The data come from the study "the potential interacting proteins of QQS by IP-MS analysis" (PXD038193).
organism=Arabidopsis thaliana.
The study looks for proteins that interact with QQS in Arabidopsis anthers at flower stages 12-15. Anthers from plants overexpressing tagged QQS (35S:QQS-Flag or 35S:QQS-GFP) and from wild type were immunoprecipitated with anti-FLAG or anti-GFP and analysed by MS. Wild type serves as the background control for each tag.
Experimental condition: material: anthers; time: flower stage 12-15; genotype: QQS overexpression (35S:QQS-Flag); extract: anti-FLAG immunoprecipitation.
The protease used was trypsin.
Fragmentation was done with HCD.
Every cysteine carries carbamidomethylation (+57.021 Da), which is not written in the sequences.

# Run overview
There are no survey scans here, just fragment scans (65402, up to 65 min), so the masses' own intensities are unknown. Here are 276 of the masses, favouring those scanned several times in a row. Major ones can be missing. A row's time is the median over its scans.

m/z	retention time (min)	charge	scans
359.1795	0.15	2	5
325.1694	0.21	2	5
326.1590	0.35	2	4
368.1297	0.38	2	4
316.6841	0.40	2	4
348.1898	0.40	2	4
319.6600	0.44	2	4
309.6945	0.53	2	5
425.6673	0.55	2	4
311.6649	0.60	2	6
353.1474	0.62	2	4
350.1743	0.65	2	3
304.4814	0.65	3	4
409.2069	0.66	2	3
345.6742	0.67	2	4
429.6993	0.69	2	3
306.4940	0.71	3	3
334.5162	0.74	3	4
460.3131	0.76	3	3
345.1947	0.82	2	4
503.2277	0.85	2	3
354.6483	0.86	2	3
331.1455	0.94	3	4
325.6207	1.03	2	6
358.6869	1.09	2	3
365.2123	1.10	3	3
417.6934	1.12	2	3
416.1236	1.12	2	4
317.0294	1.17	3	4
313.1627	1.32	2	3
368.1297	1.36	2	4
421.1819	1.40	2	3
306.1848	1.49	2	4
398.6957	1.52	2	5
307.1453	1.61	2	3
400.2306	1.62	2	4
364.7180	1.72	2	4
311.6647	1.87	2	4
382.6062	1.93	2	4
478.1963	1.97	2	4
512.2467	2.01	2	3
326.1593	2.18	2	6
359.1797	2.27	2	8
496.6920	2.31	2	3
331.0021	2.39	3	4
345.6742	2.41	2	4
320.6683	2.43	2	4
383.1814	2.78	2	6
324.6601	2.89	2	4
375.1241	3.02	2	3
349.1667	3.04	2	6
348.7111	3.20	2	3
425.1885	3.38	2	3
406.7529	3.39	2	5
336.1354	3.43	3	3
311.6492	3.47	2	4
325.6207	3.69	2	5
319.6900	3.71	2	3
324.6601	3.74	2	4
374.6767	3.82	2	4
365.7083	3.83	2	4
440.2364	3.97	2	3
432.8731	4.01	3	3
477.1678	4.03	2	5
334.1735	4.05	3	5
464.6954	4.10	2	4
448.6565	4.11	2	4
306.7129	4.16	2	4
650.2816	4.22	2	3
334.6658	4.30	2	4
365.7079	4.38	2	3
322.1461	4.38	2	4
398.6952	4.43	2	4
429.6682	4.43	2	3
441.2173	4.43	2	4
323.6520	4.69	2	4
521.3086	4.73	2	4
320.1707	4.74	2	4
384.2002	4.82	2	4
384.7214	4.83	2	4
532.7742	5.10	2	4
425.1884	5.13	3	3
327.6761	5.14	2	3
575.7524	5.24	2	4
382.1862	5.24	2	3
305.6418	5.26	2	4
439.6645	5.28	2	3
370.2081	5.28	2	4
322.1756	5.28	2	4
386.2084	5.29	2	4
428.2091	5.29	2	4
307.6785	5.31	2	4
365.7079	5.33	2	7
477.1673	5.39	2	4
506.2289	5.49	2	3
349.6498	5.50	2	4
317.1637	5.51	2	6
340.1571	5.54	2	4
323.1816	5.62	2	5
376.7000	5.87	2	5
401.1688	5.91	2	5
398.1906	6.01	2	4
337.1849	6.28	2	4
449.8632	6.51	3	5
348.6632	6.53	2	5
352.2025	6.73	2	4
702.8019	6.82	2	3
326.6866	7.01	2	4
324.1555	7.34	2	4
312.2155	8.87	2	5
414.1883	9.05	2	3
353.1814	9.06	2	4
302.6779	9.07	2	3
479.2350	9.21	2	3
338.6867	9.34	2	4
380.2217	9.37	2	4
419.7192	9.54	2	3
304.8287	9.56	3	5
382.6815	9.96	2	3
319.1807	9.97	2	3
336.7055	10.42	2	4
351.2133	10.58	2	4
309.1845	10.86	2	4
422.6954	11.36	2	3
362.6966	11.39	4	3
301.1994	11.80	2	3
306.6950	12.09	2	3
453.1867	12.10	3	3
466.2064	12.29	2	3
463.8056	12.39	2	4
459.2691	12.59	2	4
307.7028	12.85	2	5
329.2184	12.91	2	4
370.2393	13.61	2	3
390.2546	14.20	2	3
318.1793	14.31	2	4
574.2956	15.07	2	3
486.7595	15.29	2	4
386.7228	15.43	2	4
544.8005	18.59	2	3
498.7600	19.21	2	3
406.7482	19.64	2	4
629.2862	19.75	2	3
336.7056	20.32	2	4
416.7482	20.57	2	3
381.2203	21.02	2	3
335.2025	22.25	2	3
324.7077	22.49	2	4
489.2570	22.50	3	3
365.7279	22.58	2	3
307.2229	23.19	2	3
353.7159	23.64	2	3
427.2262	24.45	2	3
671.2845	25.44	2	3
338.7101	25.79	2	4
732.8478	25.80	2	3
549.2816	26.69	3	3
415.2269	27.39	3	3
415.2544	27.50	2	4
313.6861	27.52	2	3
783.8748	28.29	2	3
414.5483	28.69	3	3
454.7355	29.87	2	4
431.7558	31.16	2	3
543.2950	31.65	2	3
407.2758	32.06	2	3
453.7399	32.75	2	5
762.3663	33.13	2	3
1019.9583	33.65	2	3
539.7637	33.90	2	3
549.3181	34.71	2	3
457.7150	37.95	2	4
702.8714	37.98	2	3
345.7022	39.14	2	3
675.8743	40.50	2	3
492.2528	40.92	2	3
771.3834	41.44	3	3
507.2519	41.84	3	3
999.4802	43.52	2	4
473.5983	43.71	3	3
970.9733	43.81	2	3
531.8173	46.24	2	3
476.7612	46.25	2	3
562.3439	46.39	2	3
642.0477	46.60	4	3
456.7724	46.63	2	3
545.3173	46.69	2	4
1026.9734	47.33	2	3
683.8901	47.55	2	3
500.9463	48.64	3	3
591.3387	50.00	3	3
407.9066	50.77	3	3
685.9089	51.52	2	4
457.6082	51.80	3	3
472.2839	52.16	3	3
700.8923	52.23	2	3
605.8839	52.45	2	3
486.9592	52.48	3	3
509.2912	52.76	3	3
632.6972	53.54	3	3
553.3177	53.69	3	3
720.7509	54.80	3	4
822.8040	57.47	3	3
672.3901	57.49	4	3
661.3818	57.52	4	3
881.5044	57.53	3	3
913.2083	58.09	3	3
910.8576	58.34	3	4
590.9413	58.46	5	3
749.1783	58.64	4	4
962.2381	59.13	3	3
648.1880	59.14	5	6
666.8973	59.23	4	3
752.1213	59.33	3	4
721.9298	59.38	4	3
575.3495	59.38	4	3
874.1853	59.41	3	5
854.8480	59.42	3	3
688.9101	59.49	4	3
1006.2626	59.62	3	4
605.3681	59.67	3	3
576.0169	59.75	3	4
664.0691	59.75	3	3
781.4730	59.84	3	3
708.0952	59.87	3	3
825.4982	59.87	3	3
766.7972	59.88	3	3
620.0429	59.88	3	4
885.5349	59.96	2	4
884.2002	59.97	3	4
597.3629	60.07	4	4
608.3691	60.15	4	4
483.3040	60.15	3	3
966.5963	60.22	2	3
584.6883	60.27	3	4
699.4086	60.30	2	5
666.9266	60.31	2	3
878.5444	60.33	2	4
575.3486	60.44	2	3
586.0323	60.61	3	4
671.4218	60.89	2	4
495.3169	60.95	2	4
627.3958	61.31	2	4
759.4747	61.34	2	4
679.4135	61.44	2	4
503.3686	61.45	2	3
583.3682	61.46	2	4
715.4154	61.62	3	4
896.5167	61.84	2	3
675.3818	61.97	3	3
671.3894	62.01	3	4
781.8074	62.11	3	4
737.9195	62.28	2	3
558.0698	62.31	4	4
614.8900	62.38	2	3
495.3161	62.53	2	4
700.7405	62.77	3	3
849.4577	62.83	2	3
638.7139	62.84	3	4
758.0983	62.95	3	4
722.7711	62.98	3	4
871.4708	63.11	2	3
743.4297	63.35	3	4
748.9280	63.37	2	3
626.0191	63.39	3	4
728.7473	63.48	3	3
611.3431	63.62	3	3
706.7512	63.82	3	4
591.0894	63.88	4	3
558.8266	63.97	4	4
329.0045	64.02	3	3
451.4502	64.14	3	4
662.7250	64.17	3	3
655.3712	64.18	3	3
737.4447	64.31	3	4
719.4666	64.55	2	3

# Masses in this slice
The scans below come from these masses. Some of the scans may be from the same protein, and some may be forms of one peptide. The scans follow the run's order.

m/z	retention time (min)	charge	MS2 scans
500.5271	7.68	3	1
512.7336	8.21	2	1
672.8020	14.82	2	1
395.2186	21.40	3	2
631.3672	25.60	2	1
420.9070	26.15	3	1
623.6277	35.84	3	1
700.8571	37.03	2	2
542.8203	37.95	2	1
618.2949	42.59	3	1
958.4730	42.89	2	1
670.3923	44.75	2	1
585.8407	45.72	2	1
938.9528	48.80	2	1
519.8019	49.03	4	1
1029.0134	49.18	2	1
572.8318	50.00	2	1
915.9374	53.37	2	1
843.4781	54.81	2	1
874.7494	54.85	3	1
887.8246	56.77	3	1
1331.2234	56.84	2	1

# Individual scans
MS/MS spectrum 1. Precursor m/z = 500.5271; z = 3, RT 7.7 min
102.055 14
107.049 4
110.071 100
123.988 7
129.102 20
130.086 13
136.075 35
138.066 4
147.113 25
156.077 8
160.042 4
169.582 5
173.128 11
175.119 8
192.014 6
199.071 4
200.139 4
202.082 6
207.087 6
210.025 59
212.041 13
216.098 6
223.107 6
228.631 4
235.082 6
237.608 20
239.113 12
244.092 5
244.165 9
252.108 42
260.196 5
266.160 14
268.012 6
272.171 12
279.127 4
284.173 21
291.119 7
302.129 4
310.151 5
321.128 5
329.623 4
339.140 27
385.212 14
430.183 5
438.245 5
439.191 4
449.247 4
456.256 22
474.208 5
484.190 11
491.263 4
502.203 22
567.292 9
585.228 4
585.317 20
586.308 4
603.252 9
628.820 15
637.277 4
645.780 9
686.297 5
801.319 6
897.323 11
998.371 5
Best candidate: none found

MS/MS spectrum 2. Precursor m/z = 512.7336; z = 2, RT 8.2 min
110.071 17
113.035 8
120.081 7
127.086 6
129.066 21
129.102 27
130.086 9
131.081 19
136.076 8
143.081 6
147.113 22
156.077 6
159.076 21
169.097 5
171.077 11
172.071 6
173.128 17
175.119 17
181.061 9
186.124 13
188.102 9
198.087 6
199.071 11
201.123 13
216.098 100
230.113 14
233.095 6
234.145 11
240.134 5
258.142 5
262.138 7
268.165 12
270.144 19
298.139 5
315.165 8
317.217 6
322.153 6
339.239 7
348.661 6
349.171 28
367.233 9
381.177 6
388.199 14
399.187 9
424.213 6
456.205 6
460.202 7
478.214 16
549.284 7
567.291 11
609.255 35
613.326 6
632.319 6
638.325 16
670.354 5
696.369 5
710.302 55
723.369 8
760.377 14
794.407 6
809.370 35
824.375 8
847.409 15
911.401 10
Best candidate: TNVTMESDK
Chance of being right: 99%
Next best: none close
Ion assignments: y1-H2O+ (129.10) | y1-NH3+ (130.09) | y1+ (147.11) | int. VT-CO (173.13) | a2+ (188.10) | b2-H2O+ (198.09) | b2-NH3+ (199.07) | int. VT (201.12) | b2+ (216.10) | int. TM (233.10) | y2+ (262.14) | b3-NH3+ (298.14) | b3+ (315.17) | y3+ (349.17) | b4-NH3+ (399.19) | y4-H2O+ (460.20) | y4+ (478.21) | y5+ (609.26) | y6+ (710.30) | y7+ (809.37)

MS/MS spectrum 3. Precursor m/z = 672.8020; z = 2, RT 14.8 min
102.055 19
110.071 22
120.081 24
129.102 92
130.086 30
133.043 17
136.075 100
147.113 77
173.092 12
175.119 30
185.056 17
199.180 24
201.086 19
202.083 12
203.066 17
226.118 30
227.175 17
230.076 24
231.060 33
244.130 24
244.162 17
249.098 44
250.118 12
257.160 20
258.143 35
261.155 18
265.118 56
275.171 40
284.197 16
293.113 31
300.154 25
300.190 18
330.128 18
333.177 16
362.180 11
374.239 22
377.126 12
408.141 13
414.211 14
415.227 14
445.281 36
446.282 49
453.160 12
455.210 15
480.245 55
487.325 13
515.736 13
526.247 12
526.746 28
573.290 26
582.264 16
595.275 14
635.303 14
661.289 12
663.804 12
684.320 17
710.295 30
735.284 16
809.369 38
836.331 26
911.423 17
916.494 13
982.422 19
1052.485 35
Best candidate: YEDKVDDFGEK
Chance of being right: 99%
Next best: none close
Ion assignments: imm(E) (102.06) | imm(F) (120.08) | y1-H2O+ (129.10) | y1-NH3+ (130.09) | imm(Y) (136.08) | y1+ (147.11) | y2-H2O+ (258.14) | a2+ (265.12) | b2+ (293.11) | int. VDD (330.13) | y3+ (333.18) | b3+ (408.14) | y4+ (480.25) | y9++ (526.75) | y10-H2O++ (582.26) | y5+ (595.28) | b5+ (635.30) | parent-H2O++ (663.80) | y6+ (710.30) | y7+ (809.37) | y9+ (1052.49)

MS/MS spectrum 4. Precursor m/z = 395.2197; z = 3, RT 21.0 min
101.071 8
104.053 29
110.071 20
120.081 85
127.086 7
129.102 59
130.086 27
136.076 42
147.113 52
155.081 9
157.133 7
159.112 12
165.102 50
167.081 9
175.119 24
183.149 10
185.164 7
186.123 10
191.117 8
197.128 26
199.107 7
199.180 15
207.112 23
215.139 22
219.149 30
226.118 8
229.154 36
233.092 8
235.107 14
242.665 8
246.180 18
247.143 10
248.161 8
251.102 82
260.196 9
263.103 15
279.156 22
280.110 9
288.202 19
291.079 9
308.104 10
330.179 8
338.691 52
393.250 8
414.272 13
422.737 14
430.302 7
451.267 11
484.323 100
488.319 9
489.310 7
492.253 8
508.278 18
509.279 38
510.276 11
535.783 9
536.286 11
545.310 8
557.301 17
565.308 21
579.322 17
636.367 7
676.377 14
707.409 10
Best candidate: LPEHAFLQTK
Chance of being right: 95%
Next best: none close
Ion assignments: imm(Q) (101.07) | imm(H) (110.07) | imm(F) (120.08) | y1-H2O+ (129.10) | y1-NH3+ (130.09) | y1+ (147.11) | a2+ (183.15) | y2+ (248.16) | y7++ (422.74) | y4+ (489.31) | b9-H2O++ (510.28) | y9++ (535.78) | y9++ isotope (536.29) | y5+ (636.37) | y6+ (707.41)

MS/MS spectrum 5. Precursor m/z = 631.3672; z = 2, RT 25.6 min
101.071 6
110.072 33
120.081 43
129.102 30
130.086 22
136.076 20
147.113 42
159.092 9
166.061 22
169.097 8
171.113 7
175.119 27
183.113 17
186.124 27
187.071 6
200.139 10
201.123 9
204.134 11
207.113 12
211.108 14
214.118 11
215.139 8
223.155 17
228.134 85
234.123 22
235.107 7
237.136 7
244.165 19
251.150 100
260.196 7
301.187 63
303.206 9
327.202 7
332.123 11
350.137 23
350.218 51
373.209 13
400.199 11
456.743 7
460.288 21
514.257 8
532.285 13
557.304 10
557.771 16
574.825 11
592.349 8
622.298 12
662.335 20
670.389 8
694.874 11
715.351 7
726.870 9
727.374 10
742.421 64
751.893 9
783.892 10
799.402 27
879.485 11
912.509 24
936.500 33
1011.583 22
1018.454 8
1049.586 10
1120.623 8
Best candidate: LHVIELGAQPGK
Chance of being right: 99%
Next best: none close
Ion assignments: imm(Q) (101.07) | imm(H) (110.07) | y1-H2O+ (129.10) | y1-NH3+ (130.09) | y1+ (147.11) | y2-H2O+ (186.12) | y2+ (204.13) | a2+ (223.16) | b2+ (251.15) | y3+ (301.19) | b3+ (350.22) | y6+ (557.30) | y11++ (574.83) | b5+ (592.35) | y7+ (670.39) | y9+ (912.51) | y10+ (1011.58)

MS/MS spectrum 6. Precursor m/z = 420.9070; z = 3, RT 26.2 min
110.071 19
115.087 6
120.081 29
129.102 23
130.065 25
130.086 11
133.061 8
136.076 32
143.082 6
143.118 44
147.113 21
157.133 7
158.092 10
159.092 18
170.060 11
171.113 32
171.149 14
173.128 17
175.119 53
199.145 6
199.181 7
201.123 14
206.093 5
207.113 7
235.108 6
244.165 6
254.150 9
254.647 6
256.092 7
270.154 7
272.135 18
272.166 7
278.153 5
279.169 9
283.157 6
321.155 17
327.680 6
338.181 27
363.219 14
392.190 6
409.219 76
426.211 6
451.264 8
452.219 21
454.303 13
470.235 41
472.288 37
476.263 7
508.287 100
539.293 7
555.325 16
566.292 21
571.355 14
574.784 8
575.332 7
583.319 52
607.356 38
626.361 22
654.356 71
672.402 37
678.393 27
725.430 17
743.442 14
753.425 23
Best candidate: RDPTLAVVAYR
Chance of being right: 99%
Next best: none close
Ion assignments: imm(Y) (136.08) | int. AV-CO (143.12) | y1-NH3+ (158.09) | int. AV (171.11) | int. VV-CO (171.15) | y1+ (175.12) | int. VV (199.15) | int. AY-CO (207.11) | int. AY (235.11) | y4++ (254.65) | b2+ (272.14) | b5-H2O++ (283.16) | y2-NH3+ (321.16) | b6++ (327.68) | y2+ (338.18) | y3-NH3+ (392.19) | y3+ (409.22) | b4+ (470.24) | y4+ (508.29) | a5+ (555.33) | b5-NH3+ (566.29) | b5+ (583.32) | y5+ (607.36) | a6+ (626.36) | b6+ (654.36) | y6+ (678.39) | a7+ (725.43) | b7+ (753.43)

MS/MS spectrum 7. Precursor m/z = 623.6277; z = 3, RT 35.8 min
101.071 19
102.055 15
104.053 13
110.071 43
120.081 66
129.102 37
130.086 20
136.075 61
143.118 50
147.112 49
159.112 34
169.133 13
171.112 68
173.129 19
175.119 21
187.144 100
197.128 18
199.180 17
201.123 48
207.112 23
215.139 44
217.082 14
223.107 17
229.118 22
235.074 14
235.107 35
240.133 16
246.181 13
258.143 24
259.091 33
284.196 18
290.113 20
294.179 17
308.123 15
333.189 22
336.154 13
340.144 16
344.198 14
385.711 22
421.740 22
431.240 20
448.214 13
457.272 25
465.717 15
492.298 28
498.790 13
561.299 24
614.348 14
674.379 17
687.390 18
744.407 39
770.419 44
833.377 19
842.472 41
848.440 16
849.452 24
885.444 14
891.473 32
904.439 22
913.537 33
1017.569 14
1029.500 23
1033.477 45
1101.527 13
Best candidate: LGSYLSM(ox)SEDPEIHFK
Chance of being right: 99%
Next best: none close
Ion assignments: imm(E) (102.06) | imm(M) (104.05) | imm(H) (110.07) | imm(F) (120.08) | y1-H2O+ (129.10) | y1-NH3+ (130.09) | imm(Y) (136.08) | a2+ (143.12) | y1+ (147.11) | b2+ (171.11) | b3-H2O+ (240.13) | b3+ (258.14) | int. GSY-H2O (290.11) | y2+ (294.18) | int. GSY (308.12) | y6++ (385.71) | y3+ (431.24) | y6+ (770.42) | y7+ (885.44) | y9+ (1101.53)

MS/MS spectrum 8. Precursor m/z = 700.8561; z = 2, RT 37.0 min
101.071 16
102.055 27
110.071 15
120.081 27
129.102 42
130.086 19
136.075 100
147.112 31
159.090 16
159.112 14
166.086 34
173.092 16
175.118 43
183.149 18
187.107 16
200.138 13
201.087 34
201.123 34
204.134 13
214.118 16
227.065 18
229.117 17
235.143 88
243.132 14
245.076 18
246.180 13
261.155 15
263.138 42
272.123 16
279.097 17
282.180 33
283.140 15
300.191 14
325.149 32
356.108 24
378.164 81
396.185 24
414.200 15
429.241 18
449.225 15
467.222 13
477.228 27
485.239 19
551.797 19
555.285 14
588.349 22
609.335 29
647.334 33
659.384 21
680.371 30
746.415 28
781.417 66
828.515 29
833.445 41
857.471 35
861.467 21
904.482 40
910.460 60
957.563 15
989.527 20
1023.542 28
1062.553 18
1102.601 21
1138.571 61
Best candidate: VYDLETASAIYR
Chance of being right: 99%
Next best: none close
Ion assignments: imm(E) (102.06) | imm(Y) (136.08) | y1+ (175.12) | a2+ (235.14) | b2+ (263.14) | b3+ (378.16) | y5+ (609.34) | y6+ (680.37) | y7+ (781.42) | y8+ (910.46) | y9+ (1023.54) | y10+ (1138.57)

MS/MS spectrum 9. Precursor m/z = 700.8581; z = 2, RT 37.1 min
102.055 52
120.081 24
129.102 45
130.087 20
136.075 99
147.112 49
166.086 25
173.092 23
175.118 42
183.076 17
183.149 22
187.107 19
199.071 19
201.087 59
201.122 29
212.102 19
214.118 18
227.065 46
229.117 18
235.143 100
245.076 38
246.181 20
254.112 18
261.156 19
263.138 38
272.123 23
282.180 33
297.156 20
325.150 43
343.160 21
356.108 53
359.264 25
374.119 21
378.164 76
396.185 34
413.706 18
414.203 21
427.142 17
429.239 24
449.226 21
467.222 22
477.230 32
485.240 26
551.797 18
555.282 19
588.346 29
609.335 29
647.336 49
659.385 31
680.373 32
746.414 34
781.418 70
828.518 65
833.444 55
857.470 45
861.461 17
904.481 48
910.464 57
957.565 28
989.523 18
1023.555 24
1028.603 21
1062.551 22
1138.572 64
Same precursor as scan 8 and at about the same time. Shared peaks include scan 8's b3+, y1+, y5+, y6+, y7+, y8+, y9+ and y10+.
Best candidate: VYDLETASAIYR
Chance of being right: 99%
Next best: none close
Ion assignments: imm(E) (102.06) | imm(Y) (136.08) | y1+ (175.12) | a2+ (235.14) | b2+ (263.14) | b3+ (378.16) | y5+ (609.34) | y6+ (680.37) | y7+ (781.42) | y8+ (910.46) | y9+ (1023.56) | y10+ (1138.57)

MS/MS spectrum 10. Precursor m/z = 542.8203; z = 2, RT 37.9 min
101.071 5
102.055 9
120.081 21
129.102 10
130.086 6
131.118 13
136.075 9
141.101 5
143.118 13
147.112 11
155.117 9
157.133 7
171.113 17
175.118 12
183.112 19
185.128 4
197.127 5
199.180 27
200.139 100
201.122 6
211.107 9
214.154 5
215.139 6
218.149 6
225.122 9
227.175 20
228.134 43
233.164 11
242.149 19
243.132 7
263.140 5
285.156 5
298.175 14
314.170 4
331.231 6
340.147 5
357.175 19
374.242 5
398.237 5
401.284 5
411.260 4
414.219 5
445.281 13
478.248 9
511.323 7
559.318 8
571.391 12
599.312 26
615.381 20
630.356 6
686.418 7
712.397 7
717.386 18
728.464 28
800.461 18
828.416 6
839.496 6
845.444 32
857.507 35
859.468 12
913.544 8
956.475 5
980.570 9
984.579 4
Best candidate: NLELAVNLAK
Chance of being right: 99%
Next best: none close
Ion assignments: imm(E) (102.06) | y1-H2O+ (129.10) | y1-NH3+ (130.09) | y1+ (147.11) | a2+ (200.14) | y2-NH3+ (201.12) | b2-NH3+ (211.11) | y2+ (218.15) | b2+ (228.13) | int. AVN (285.16) | int. ELA (314.17) | y3+ (331.23) | b3-NH3+ (340.15) | b3+ (357.18) | int. LAVN (398.24) | y6+ (615.38) | y7+ (728.46) | y8-H2O+ (839.50) | y8+ (857.51)

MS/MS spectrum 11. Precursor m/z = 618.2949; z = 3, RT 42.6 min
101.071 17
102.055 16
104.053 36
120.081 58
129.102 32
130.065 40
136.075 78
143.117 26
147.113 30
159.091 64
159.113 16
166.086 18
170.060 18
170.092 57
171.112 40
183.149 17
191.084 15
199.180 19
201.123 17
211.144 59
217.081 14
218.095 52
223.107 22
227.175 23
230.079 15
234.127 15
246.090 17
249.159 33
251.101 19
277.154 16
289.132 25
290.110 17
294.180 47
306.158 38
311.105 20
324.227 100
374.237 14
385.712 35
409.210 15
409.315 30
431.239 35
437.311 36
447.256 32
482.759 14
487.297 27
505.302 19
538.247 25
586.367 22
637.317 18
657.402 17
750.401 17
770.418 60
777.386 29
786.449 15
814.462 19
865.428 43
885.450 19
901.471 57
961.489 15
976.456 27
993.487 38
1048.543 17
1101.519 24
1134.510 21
Compared with scan 7, this peptide measures about 16.00 Da lighter. The peaks in common include that scan's b2+, y1+, y2+, y3+, y6+, y6++, y7+ and y9+.
Best candidate: LGSYLSMSEDPEIHFK
Chance of being right: 90%
Next best: none close
Ion assignments: imm(E) (102.06) | imm(M) (104.05) | imm(F) (120.08) | y1-H2O+ (129.10) | imm(Y) (136.08) | a2+ (143.12) | y1+ (147.11) | b2+ (171.11) | y2-NH3+ (277.15) | y2+ (294.18) | y6++ (385.71) | y3+ (431.24) | y6+ (770.42) | y7+ (885.45) | y9+ (1101.52)

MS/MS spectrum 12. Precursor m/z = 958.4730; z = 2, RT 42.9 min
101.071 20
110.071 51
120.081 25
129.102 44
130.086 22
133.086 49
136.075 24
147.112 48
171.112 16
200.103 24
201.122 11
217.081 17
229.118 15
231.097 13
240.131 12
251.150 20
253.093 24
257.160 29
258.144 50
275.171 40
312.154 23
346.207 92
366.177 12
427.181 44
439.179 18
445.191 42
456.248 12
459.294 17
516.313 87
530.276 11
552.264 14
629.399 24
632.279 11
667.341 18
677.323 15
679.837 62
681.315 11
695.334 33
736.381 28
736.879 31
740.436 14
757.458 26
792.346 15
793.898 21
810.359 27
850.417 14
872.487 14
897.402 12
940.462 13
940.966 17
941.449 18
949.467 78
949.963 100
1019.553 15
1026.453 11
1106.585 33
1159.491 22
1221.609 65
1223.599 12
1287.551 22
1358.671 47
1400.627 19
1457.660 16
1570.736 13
Best candidate: ESIDLHDSFDQIGLAQK
Chance of being right: 99%
Next best: none close
Ion assignments: imm(Q) (101.07) | imm(H) (110.07) | imm(F) (120.08) | y1-H2O+ (129.10) | y1-NH3+ (130.09) | y1+ (147.11) | int. IG (171.11) | int. AQ (200.10) | int. SI (201.12) | b2+ (217.08) | int. ID (229.12) | int. LH (251.15) | int. HD (253.09) | y2-H2O+ (257.16) | y2-NH3+ (258.14) | y2+ (275.17) | b3-H2O+ (312.15) | y3+ (346.21) | int. DLH (366.18) | b4-H2O+ (427.18) | b4+ (445.19) | y4+ (459.29) | y5+ (516.31) | y6+ (629.40) | a6+ (667.34) | b6-H2O+ (677.32) | y12++ (679.84) | b6+ (695.33) | y13++ (736.38) | y13++ isotope (736.88) | y7-NH3+ (740.44) | y7+ (757.46) | b7-H2O+ (792.35) | y14++ (793.90) | b7+ (810.36) | y8+ (872.49) | b8+ (897.40) | parent-H2O++ (949.47) | parent-NH3++ (949.96) | y9+ (1019.55) | b9-H2O+ (1026.45) | y10+ (1106.59) | b10+ (1159.49) | y11+ (1221.61) | b11+ (1287.55) | y12+ (1358.67) | b12+ (1400.63) | b13+ (1457.66) | b14+ (1570.74)

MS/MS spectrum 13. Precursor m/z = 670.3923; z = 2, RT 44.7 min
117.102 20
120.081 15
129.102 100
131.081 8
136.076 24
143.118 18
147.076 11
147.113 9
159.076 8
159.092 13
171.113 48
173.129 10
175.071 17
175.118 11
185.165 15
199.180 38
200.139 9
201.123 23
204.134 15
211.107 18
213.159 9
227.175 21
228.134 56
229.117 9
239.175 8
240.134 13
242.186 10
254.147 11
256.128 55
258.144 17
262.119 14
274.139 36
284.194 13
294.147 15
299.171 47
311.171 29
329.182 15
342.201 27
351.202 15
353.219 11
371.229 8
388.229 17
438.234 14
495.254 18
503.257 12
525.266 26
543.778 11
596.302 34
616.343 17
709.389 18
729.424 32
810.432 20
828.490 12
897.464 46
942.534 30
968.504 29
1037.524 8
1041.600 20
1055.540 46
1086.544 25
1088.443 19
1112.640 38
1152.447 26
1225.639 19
Best candidate: VQAVNVLLDNVR
Chance of being right: 99%
Next best: none close
Ion assignments: y1+ (175.12) | a2+ (200.14) | b2-NH3+ (211.11) | b2+ (228.13) | b3+ (299.17) | int. LLD (342.20) | y3+ (388.23) | b5-NH3+ (495.25) | y4+ (503.26) | y5+ (616.34) | y6+ (729.42) | y7+ (828.49) | y8+ (942.53) | y9+ (1041.60) | y10+ (1112.64)

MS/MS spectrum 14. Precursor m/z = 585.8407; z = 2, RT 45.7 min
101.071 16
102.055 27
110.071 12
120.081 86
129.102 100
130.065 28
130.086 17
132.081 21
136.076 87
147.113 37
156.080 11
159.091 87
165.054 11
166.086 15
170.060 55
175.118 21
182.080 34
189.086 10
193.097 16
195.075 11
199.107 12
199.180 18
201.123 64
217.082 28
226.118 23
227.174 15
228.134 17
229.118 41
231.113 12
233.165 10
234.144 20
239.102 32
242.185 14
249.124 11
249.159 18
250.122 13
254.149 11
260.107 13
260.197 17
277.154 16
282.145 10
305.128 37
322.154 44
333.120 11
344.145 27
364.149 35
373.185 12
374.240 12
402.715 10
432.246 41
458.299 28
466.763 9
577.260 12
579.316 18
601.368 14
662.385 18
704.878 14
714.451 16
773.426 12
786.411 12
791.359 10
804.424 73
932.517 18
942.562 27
Best candidate: VEDLLNLNLK
Chance of being right: 99%
Next best: none close
Ion assignments: imm(E) (102.06) | y1-H2O+ (129.10) | y1-NH3+ (130.09) | y1+ (147.11) | a2+ (201.12) | b2+ (229.12) | y2-H2O+ (242.19) | y2+ (260.20) | b3+ (344.15) | y3+ (374.24) | y5+ (601.37) | y6+ (714.45) | y8+ (942.56)

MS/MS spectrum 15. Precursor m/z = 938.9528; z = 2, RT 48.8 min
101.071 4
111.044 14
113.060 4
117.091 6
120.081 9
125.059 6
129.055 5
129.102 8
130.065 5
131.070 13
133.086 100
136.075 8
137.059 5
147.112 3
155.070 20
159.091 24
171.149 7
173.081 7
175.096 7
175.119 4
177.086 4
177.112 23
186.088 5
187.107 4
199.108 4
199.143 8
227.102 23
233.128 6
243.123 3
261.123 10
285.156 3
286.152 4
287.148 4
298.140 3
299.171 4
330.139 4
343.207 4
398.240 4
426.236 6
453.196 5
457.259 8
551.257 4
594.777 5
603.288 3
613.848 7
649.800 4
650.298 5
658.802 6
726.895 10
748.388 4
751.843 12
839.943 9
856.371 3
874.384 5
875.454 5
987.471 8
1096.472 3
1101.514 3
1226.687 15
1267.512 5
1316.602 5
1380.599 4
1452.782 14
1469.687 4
Best candidate: VVGQLLDDECPEDFIK
Chance of being right: 75%
Next best: none close
Ion assignments: imm(Q) (101.07) | imm(F) (120.08) | y1-H2O+ (129.10) | y1+ (147.11) | a2+ (171.15) | b2+ (199.14) | y6+ (748.39) | y10+ (1267.51) | y11+ (1380.60)

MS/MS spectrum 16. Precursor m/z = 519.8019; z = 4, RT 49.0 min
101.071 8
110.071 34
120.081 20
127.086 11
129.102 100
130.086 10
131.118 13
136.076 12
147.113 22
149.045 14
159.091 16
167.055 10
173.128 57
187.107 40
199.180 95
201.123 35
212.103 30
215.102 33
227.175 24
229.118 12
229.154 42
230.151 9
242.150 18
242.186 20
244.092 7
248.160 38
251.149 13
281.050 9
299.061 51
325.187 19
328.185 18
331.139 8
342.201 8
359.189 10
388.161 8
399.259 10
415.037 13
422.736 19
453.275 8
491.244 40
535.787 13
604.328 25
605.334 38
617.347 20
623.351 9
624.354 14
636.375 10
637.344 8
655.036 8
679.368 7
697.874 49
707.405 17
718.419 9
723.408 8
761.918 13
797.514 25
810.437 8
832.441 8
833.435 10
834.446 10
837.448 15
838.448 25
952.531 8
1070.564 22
Relative to scan 4, this peptide measures about 892.54 Da heavier. The peaks in common include scan 4's y1+, y2+, y5+, y6+, y7++ and y9++.
Best candidate: LLDVLKPNLPEHAFLQTK
Chance of being right: 99%
Next best: none close
Ion assignments: imm(Q) (101.07) | imm(H) (110.07) | imm(F) (120.08) | y1-H2O+ (129.10) | y1-NH3+ (130.09) | y1+ (147.11) | a2+ (199.18) | b2+ (227.18) | y2-H2O+ (230.15) | y2+ (248.16) | int. PNL (325.19) | int. LDV (328.19) | b3+ (342.20) | y3-NH3+ (359.19) | y7++ (422.74) | y9++ (535.79) | y16+++ (617.35) | y5+ (636.38) | y17+++ (655.04) | y12++ (697.87) | y6+ (707.41) | y13++ (761.92) | y9+ (1070.56)

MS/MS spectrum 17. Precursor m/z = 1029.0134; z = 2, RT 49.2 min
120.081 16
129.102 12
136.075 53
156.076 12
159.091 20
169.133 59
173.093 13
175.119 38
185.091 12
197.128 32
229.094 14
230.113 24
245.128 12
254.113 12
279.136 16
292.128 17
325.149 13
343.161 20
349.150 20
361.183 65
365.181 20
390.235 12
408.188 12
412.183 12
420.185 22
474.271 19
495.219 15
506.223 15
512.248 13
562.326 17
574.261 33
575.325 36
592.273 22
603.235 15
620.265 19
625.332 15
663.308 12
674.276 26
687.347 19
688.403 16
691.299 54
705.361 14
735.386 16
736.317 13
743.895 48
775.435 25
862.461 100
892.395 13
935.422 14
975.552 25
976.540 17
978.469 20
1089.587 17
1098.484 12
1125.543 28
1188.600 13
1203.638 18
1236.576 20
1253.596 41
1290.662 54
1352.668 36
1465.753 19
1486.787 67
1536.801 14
Best candidate: TAGYQALVQFTDAETATAAK
Chance of being right: 99%
Next best: none close
Ion assignments: imm(F) (120.08) | y1-H2O+ (129.10) | imm(Y) (136.08) | b2+ (173.09) | b3+ (230.11) | int. AGY (292.13) | int. GYQ (349.15) | y4+ (390.24) | int. AGYQ (420.19) | y6+ (562.33) | b6-H2O+ (574.26) | b6+ (592.27) | b7-H2O+ (687.35) | b7+ (705.36) | y10+ (978.47) | y11+ (1125.54) | y12-NH3+ (1236.58) | y12+ (1253.60) | y13+ (1352.67) | y14+ (1465.75) | y15+ (1536.80)

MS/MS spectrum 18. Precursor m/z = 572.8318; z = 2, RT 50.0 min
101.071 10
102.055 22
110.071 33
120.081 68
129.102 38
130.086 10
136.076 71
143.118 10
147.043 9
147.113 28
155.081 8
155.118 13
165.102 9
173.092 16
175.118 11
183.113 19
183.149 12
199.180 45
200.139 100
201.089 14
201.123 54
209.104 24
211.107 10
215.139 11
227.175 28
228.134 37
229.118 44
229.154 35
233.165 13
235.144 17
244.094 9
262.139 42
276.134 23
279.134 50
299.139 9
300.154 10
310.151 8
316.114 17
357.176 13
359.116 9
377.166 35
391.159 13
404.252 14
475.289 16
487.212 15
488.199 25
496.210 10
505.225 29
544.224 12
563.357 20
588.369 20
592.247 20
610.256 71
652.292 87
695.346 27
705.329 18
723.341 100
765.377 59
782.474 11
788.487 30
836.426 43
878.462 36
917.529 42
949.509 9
Best candidate: NLESILASGLK
Chance of being right: 99%
Next best: none close
Ion assignments: imm(E) (102.06) | y1-H2O+ (129.10) | y1-NH3+ (130.09) | y1+ (147.11) | a2+ (200.14) | b2-NH3+ (211.11) | b2+ (228.13) | b3+ (357.18) | y4+ (404.25) | y5+ (475.29) | y6+ (588.37) | y8+ (788.49) | y9+ (917.53)
Apparently also in the isolation window: AHTDAGGIILLFQDDK, 3+, precursor 571.97. Ions: b2+ (209.10) | y2+ (262.14) | b3+ (310.15) | y3+ (377.17) | y4+ (505.23) | b7+ (610.26) | y5+ (652.29) | b8+ (723.34) | y6+ (765.38) | b9+ (836.43) | y7+ (878.46) | b10+ (949.51)

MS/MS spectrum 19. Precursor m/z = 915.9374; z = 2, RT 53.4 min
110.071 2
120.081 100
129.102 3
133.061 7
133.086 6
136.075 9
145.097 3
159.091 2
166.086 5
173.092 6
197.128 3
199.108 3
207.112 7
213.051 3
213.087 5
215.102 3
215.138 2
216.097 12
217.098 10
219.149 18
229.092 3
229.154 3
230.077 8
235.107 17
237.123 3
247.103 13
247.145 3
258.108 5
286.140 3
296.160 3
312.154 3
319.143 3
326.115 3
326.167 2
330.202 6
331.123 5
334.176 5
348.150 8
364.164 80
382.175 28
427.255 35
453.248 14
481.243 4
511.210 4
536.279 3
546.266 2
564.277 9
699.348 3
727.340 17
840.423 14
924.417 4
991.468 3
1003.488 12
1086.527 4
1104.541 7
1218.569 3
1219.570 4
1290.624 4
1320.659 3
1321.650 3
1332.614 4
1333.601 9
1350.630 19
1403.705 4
Best candidate: FSFVPDLTHYLYTNN
Chance of being right: 99%
Next best: none close
Ion assignments: imm(H) (110.07) | imm(F) (120.08) | y1+ (133.06) | imm(Y) (136.08) | int. VP (197.13) | a2+ (207.11) | int. PD (213.09) | int. LT (215.14) | int. TN (216.10) | b2-H2O+ (217.10) | int. FV-CO (219.15) | y2-H2O+ (229.09) | y2-NH3+ (230.08) | b2+ (235.11) | y2+ (247.10) | int. FV (247.15) | int. VPD (312.15) | y3-NH3+ (331.12) | int. SFV (334.18) | y3+ (348.15) | b3-H2O+ (364.16) | b3+ (382.18) | a4+ (453.25) | b4+ (481.24) | y4+ (511.21) | int. PDLTH (564.28) | int. PDLTHY (727.34) | y7+ (924.42) | b11+ (1320.66) | y11-H2O+ (1332.61) | y11-NH3+ (1333.60) | y11+ (1350.63)

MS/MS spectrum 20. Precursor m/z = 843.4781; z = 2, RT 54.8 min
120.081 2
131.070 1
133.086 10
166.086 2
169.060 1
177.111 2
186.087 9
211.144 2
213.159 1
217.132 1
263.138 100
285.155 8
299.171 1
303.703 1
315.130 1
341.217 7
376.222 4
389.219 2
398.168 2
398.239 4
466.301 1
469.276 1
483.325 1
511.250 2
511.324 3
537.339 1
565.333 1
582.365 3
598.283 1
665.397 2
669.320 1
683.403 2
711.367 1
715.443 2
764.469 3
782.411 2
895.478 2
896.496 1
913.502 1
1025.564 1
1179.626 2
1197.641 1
Best candidate: GQVLLATVNEATIIPF
Chance of being right: 99%
Next best: none close
Ion assignments: imm(F) (120.08) | y1+ (166.09) | b2-NH3+ (169.06) | b2+ (186.09) | int. IP (211.14) | int. VL (213.16) | y2+ (263.14) | b3+ (285.16) | int. NEA (315.13) | int. QVL (341.22) | y3+ (376.22) | b4+ (398.24) | a5+ (483.33) | b5+ (511.32) | b6-NH3+ (565.33) | b6+ (582.37) | b7-H2O+ (665.40) | b7+ (683.40) | b8-H2O+ (764.47) | b10+ (1025.56) | b12-H2O+ (1179.63) | b12+ (1197.64)

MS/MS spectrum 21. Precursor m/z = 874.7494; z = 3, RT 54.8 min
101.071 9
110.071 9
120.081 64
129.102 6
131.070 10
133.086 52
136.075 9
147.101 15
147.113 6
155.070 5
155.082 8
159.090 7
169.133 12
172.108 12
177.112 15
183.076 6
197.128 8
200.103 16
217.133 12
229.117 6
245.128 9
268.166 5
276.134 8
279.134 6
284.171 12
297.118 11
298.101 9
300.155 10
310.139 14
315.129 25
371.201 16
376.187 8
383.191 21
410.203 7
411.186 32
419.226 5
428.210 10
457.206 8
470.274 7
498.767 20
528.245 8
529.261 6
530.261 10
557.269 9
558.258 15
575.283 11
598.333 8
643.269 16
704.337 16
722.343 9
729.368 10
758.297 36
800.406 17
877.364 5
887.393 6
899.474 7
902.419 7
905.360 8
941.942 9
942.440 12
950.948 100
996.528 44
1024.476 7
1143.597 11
Best candidate: QADLFFPPDFADDFPVAMQVSHK
Chance of being right: 99%
Next best: none close
Ion assignments: a1+ (101.07) | imm(H) (110.07) | imm(F) (120.08) | y1-H2O+ (129.10) | y1+ (147.11) | int. PV-CO (169.13) | a2+ (172.11) | b2-NH3+ (183.08) | int. PV (197.13) | b2+ (200.10) | int. FP-CO (217.13) | int. DL (229.12) | int. FP (245.13) | int. PVA (268.17) | y2+ (284.17) | b3-H2O+ (297.12) | b3-NH3+ (298.10) | int. ADL (300.16) | int. PPD (310.14) | b3+ (315.13) | y3+ (371.20) | int. DLF (376.19) | b4-H2O+ (410.20) | b4-NH3+ (411.19) | b4+ (428.21) | int. FPPD (457.21) | y4+ (470.27) | y9++ (498.77) | int. PPDFA (528.25) | b5-H2O+ (557.27) | b5-NH3+ (558.26) | b5+ (575.28) | y5+ (598.33) | int. PPDFAD (643.27) | b6-H2O+ (704.34) | b6+ (722.34) | y6+ (729.37) | y7+ (800.41) | y8+ (899.47) | y16++ (902.42) | y17-H2O++ (941.94) | y17-NH3++ (942.44) | y17++ (950.95) | y9+ (996.53) | y18++ (1024.48) | y10+ (1143.60)

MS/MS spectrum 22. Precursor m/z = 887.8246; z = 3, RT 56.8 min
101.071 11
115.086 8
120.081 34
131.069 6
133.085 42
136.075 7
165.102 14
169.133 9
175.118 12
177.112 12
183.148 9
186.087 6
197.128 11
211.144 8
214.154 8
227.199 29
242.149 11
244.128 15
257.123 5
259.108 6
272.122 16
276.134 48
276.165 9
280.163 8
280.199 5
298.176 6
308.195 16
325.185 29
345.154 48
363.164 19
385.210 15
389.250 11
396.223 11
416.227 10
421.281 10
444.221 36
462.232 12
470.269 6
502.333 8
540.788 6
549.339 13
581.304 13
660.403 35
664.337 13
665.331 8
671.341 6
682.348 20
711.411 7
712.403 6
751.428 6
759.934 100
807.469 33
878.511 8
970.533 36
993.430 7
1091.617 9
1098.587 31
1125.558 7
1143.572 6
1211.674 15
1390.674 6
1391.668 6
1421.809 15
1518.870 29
Best candidate: FQSVPVQAGQTPPLLQYFGTLLTR
Chance of being right: 90%
Next best: none close
Ion assignments: imm(Q) (101.07) | imm(F) (120.08) | imm(Y) (136.08) | int. VP-CO (169.13) | y1+ (175.12) | int. PL-CO (183.15) | int. GQ (186.09) | int. VP (197.13) | int. PL (211.14) | int. LQ-CO (214.15) | int. LQ (242.15) | int. QAG (257.12) | b2-NH3+ (259.11) | b2+ (276.13) | y2+ (276.17) | int. PPL (308.20) | int. PVQ (325.19) | b3-H2O+ (345.15) | b3+ (363.16) | y3+ (389.25) | int. PVQA (396.22) | int. PPLL (421.28) | b4-H2O+ (444.22) | b4+ (462.23) | y4+ (502.33) | y9-H2O++ (540.79) | int. PPLLQ (549.34) | int. PVQAGQ (581.30) | y6+ (660.40) | y12++ (711.41) | int. PPLLQY (712.40) | y13-NH3++ (751.43) | y13++ (759.93) | y7+ (807.47) | y8+ (970.53) | y9+ (1098.59) | b11-H2O+ (1125.56) | b11+ (1143.57) | y10+ (1211.67) | y12+ (1421.81) | y13+ (1518.87)

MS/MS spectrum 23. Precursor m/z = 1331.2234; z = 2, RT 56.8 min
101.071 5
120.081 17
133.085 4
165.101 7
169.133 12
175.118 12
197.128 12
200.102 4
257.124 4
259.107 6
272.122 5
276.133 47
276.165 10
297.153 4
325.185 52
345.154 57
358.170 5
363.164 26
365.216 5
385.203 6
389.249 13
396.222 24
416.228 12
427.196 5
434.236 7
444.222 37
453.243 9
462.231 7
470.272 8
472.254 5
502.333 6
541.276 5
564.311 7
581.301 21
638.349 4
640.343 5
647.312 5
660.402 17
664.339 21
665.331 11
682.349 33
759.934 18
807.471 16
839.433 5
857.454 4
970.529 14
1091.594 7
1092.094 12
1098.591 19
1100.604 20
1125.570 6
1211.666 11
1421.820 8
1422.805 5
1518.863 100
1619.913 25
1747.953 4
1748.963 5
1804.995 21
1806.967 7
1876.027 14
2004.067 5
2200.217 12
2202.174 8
Same neutral mass as scan 22, in a different charge state and at about the same time. Recurring here: that scan's y6+, y7+, y8+, y9+, y10+, y12+, y13+ and y13++.
Best candidate: FQSVPVQAGQTPPLLQYFGTLLTR
Chance of being right: 99%
Next best: none close
Ion assignments: imm(Q) (101.07) | imm(F) (120.08) | int. VP-CO (169.13) | y1+ (175.12) | int. VP (197.13) | int. QA (200.10) | int. QAG (257.12) | b2-NH3+ (259.11) | b2+ (276.13) | y2+ (276.17) | int. PVQ (325.19) | b3-H2O+ (345.15) | int. AGQT (358.17) | b3+ (363.16) | y3+ (389.25) | int. PVQA (396.22) | a4+ (434.24) | b4-H2O+ (444.22) | int. PVQAG (453.24) | b4+ (462.23) | y4+ (502.33) | b5-H2O+ (541.28) | int. PVQAGQ (581.30) | b6-H2O+ (640.34) | y6+ (660.40) | y13++ (759.93) | y7+ (807.47) | b8-H2O+ (839.43) | b8+ (857.45) | y8+ (970.53) | y20-H2O++ (1091.59) | y20-NH3++ (1092.09) | y9+ (1098.59) | y20++ (1100.60) | b11-H2O+ (1125.57) | y10+ (1211.67) | y12+ (1421.82) | y13+ (1518.86) | y14+ (1619.91) | y15+ (1747.95) | y15+ isotope (1748.96) | y16+ (1805.00) | y17+ (1876.03) | y18+ (2004.07) | y20+ (2200.22)

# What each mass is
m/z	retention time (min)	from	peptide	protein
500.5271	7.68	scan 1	unassigned	-
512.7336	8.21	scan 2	TNVTMESDK	CHC2 (or a close relative)
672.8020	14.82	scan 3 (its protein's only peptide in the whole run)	YEDKVDDFGEK	RTNLB3 (rests on one peptide)
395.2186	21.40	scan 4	LPEHAFLQTK	CHC2 (or a close relative)
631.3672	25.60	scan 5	LHVIELGAQPGK	CHC2 (or a close relative)
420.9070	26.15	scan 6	RDPTLAVVAYR	CHC2 (or a close relative)
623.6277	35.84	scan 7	LGSYLSM(ox)SEDPEIHFK	CHC2 (or a close relative)
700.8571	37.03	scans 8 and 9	VYDLETASAIYR	CHC2 (or a close relative)
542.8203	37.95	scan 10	NLELAVNLAK	CHC2 (or a close relative)
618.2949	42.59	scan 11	LGSYLSMSEDPEIHFK	CHC2 (or a close relative)
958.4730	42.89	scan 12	ESIDLHDSFDQIGLAQK	CHC2 (or a close relative)
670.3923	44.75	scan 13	VQAVNVLLDNVR	CHC2 (or a close relative)
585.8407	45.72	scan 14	VEDLLNLNLK	2'-phosphotransferase (F4IW51)
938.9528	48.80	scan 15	VVGQLLDDECPEDFIK (uncertain)	CHC2 (or a close relative), if the peptide is right
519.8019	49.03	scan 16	LLDVLKPNLPEHAFLQTK	CHC2 (or a close relative)
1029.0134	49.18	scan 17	TAGYQALVQFTDAETATAAK	hypothetical protein (A0A7G2FK42)
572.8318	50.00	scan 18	NLESILASGLK	2'-phosphotransferase (F4IW51)
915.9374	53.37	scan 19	FSFVPDLTHYLYTNN	CHC2
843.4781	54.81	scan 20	GQVLLATVNEATIIPF	CHC2 (or a close relative)
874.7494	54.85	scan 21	QADLFFPPDFADDFPVAMQVSHK	CHC2 (or a close relative)
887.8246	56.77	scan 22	FQSVPVQAGQTPPLLQYFGTLLTR	CHC2 (or a close relative)
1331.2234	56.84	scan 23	FQSVPVQAGQTPPLLQYFGTLLTR	CHC2 (or a close relative)

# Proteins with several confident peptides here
- Scans 2, 4, 5, 6, 7, 8, 9, 10, 11, 12, 13, 16, 19, 20, 21, 22 and 23: 14 peptides of Clathrin heavy chain 2 (CHC2, Q0WLB5). These scans cover residues 29-37, 242-253, 260-282, 297-308, 335-350, 357-366, 414-437, 580-597, 729-744, 795-809, 926-936, 1093-1104 and 1496-1512 of its 1703 residues. 13 of the peptides could also come from a close relative. Scan 15 may belong here too.
- Scans 14 and 18: 2 peptides of 2'-phosphotransferase (EMB1067, F4IW51). These scans cover residues 114-123 and 198-208 of its 289 residues.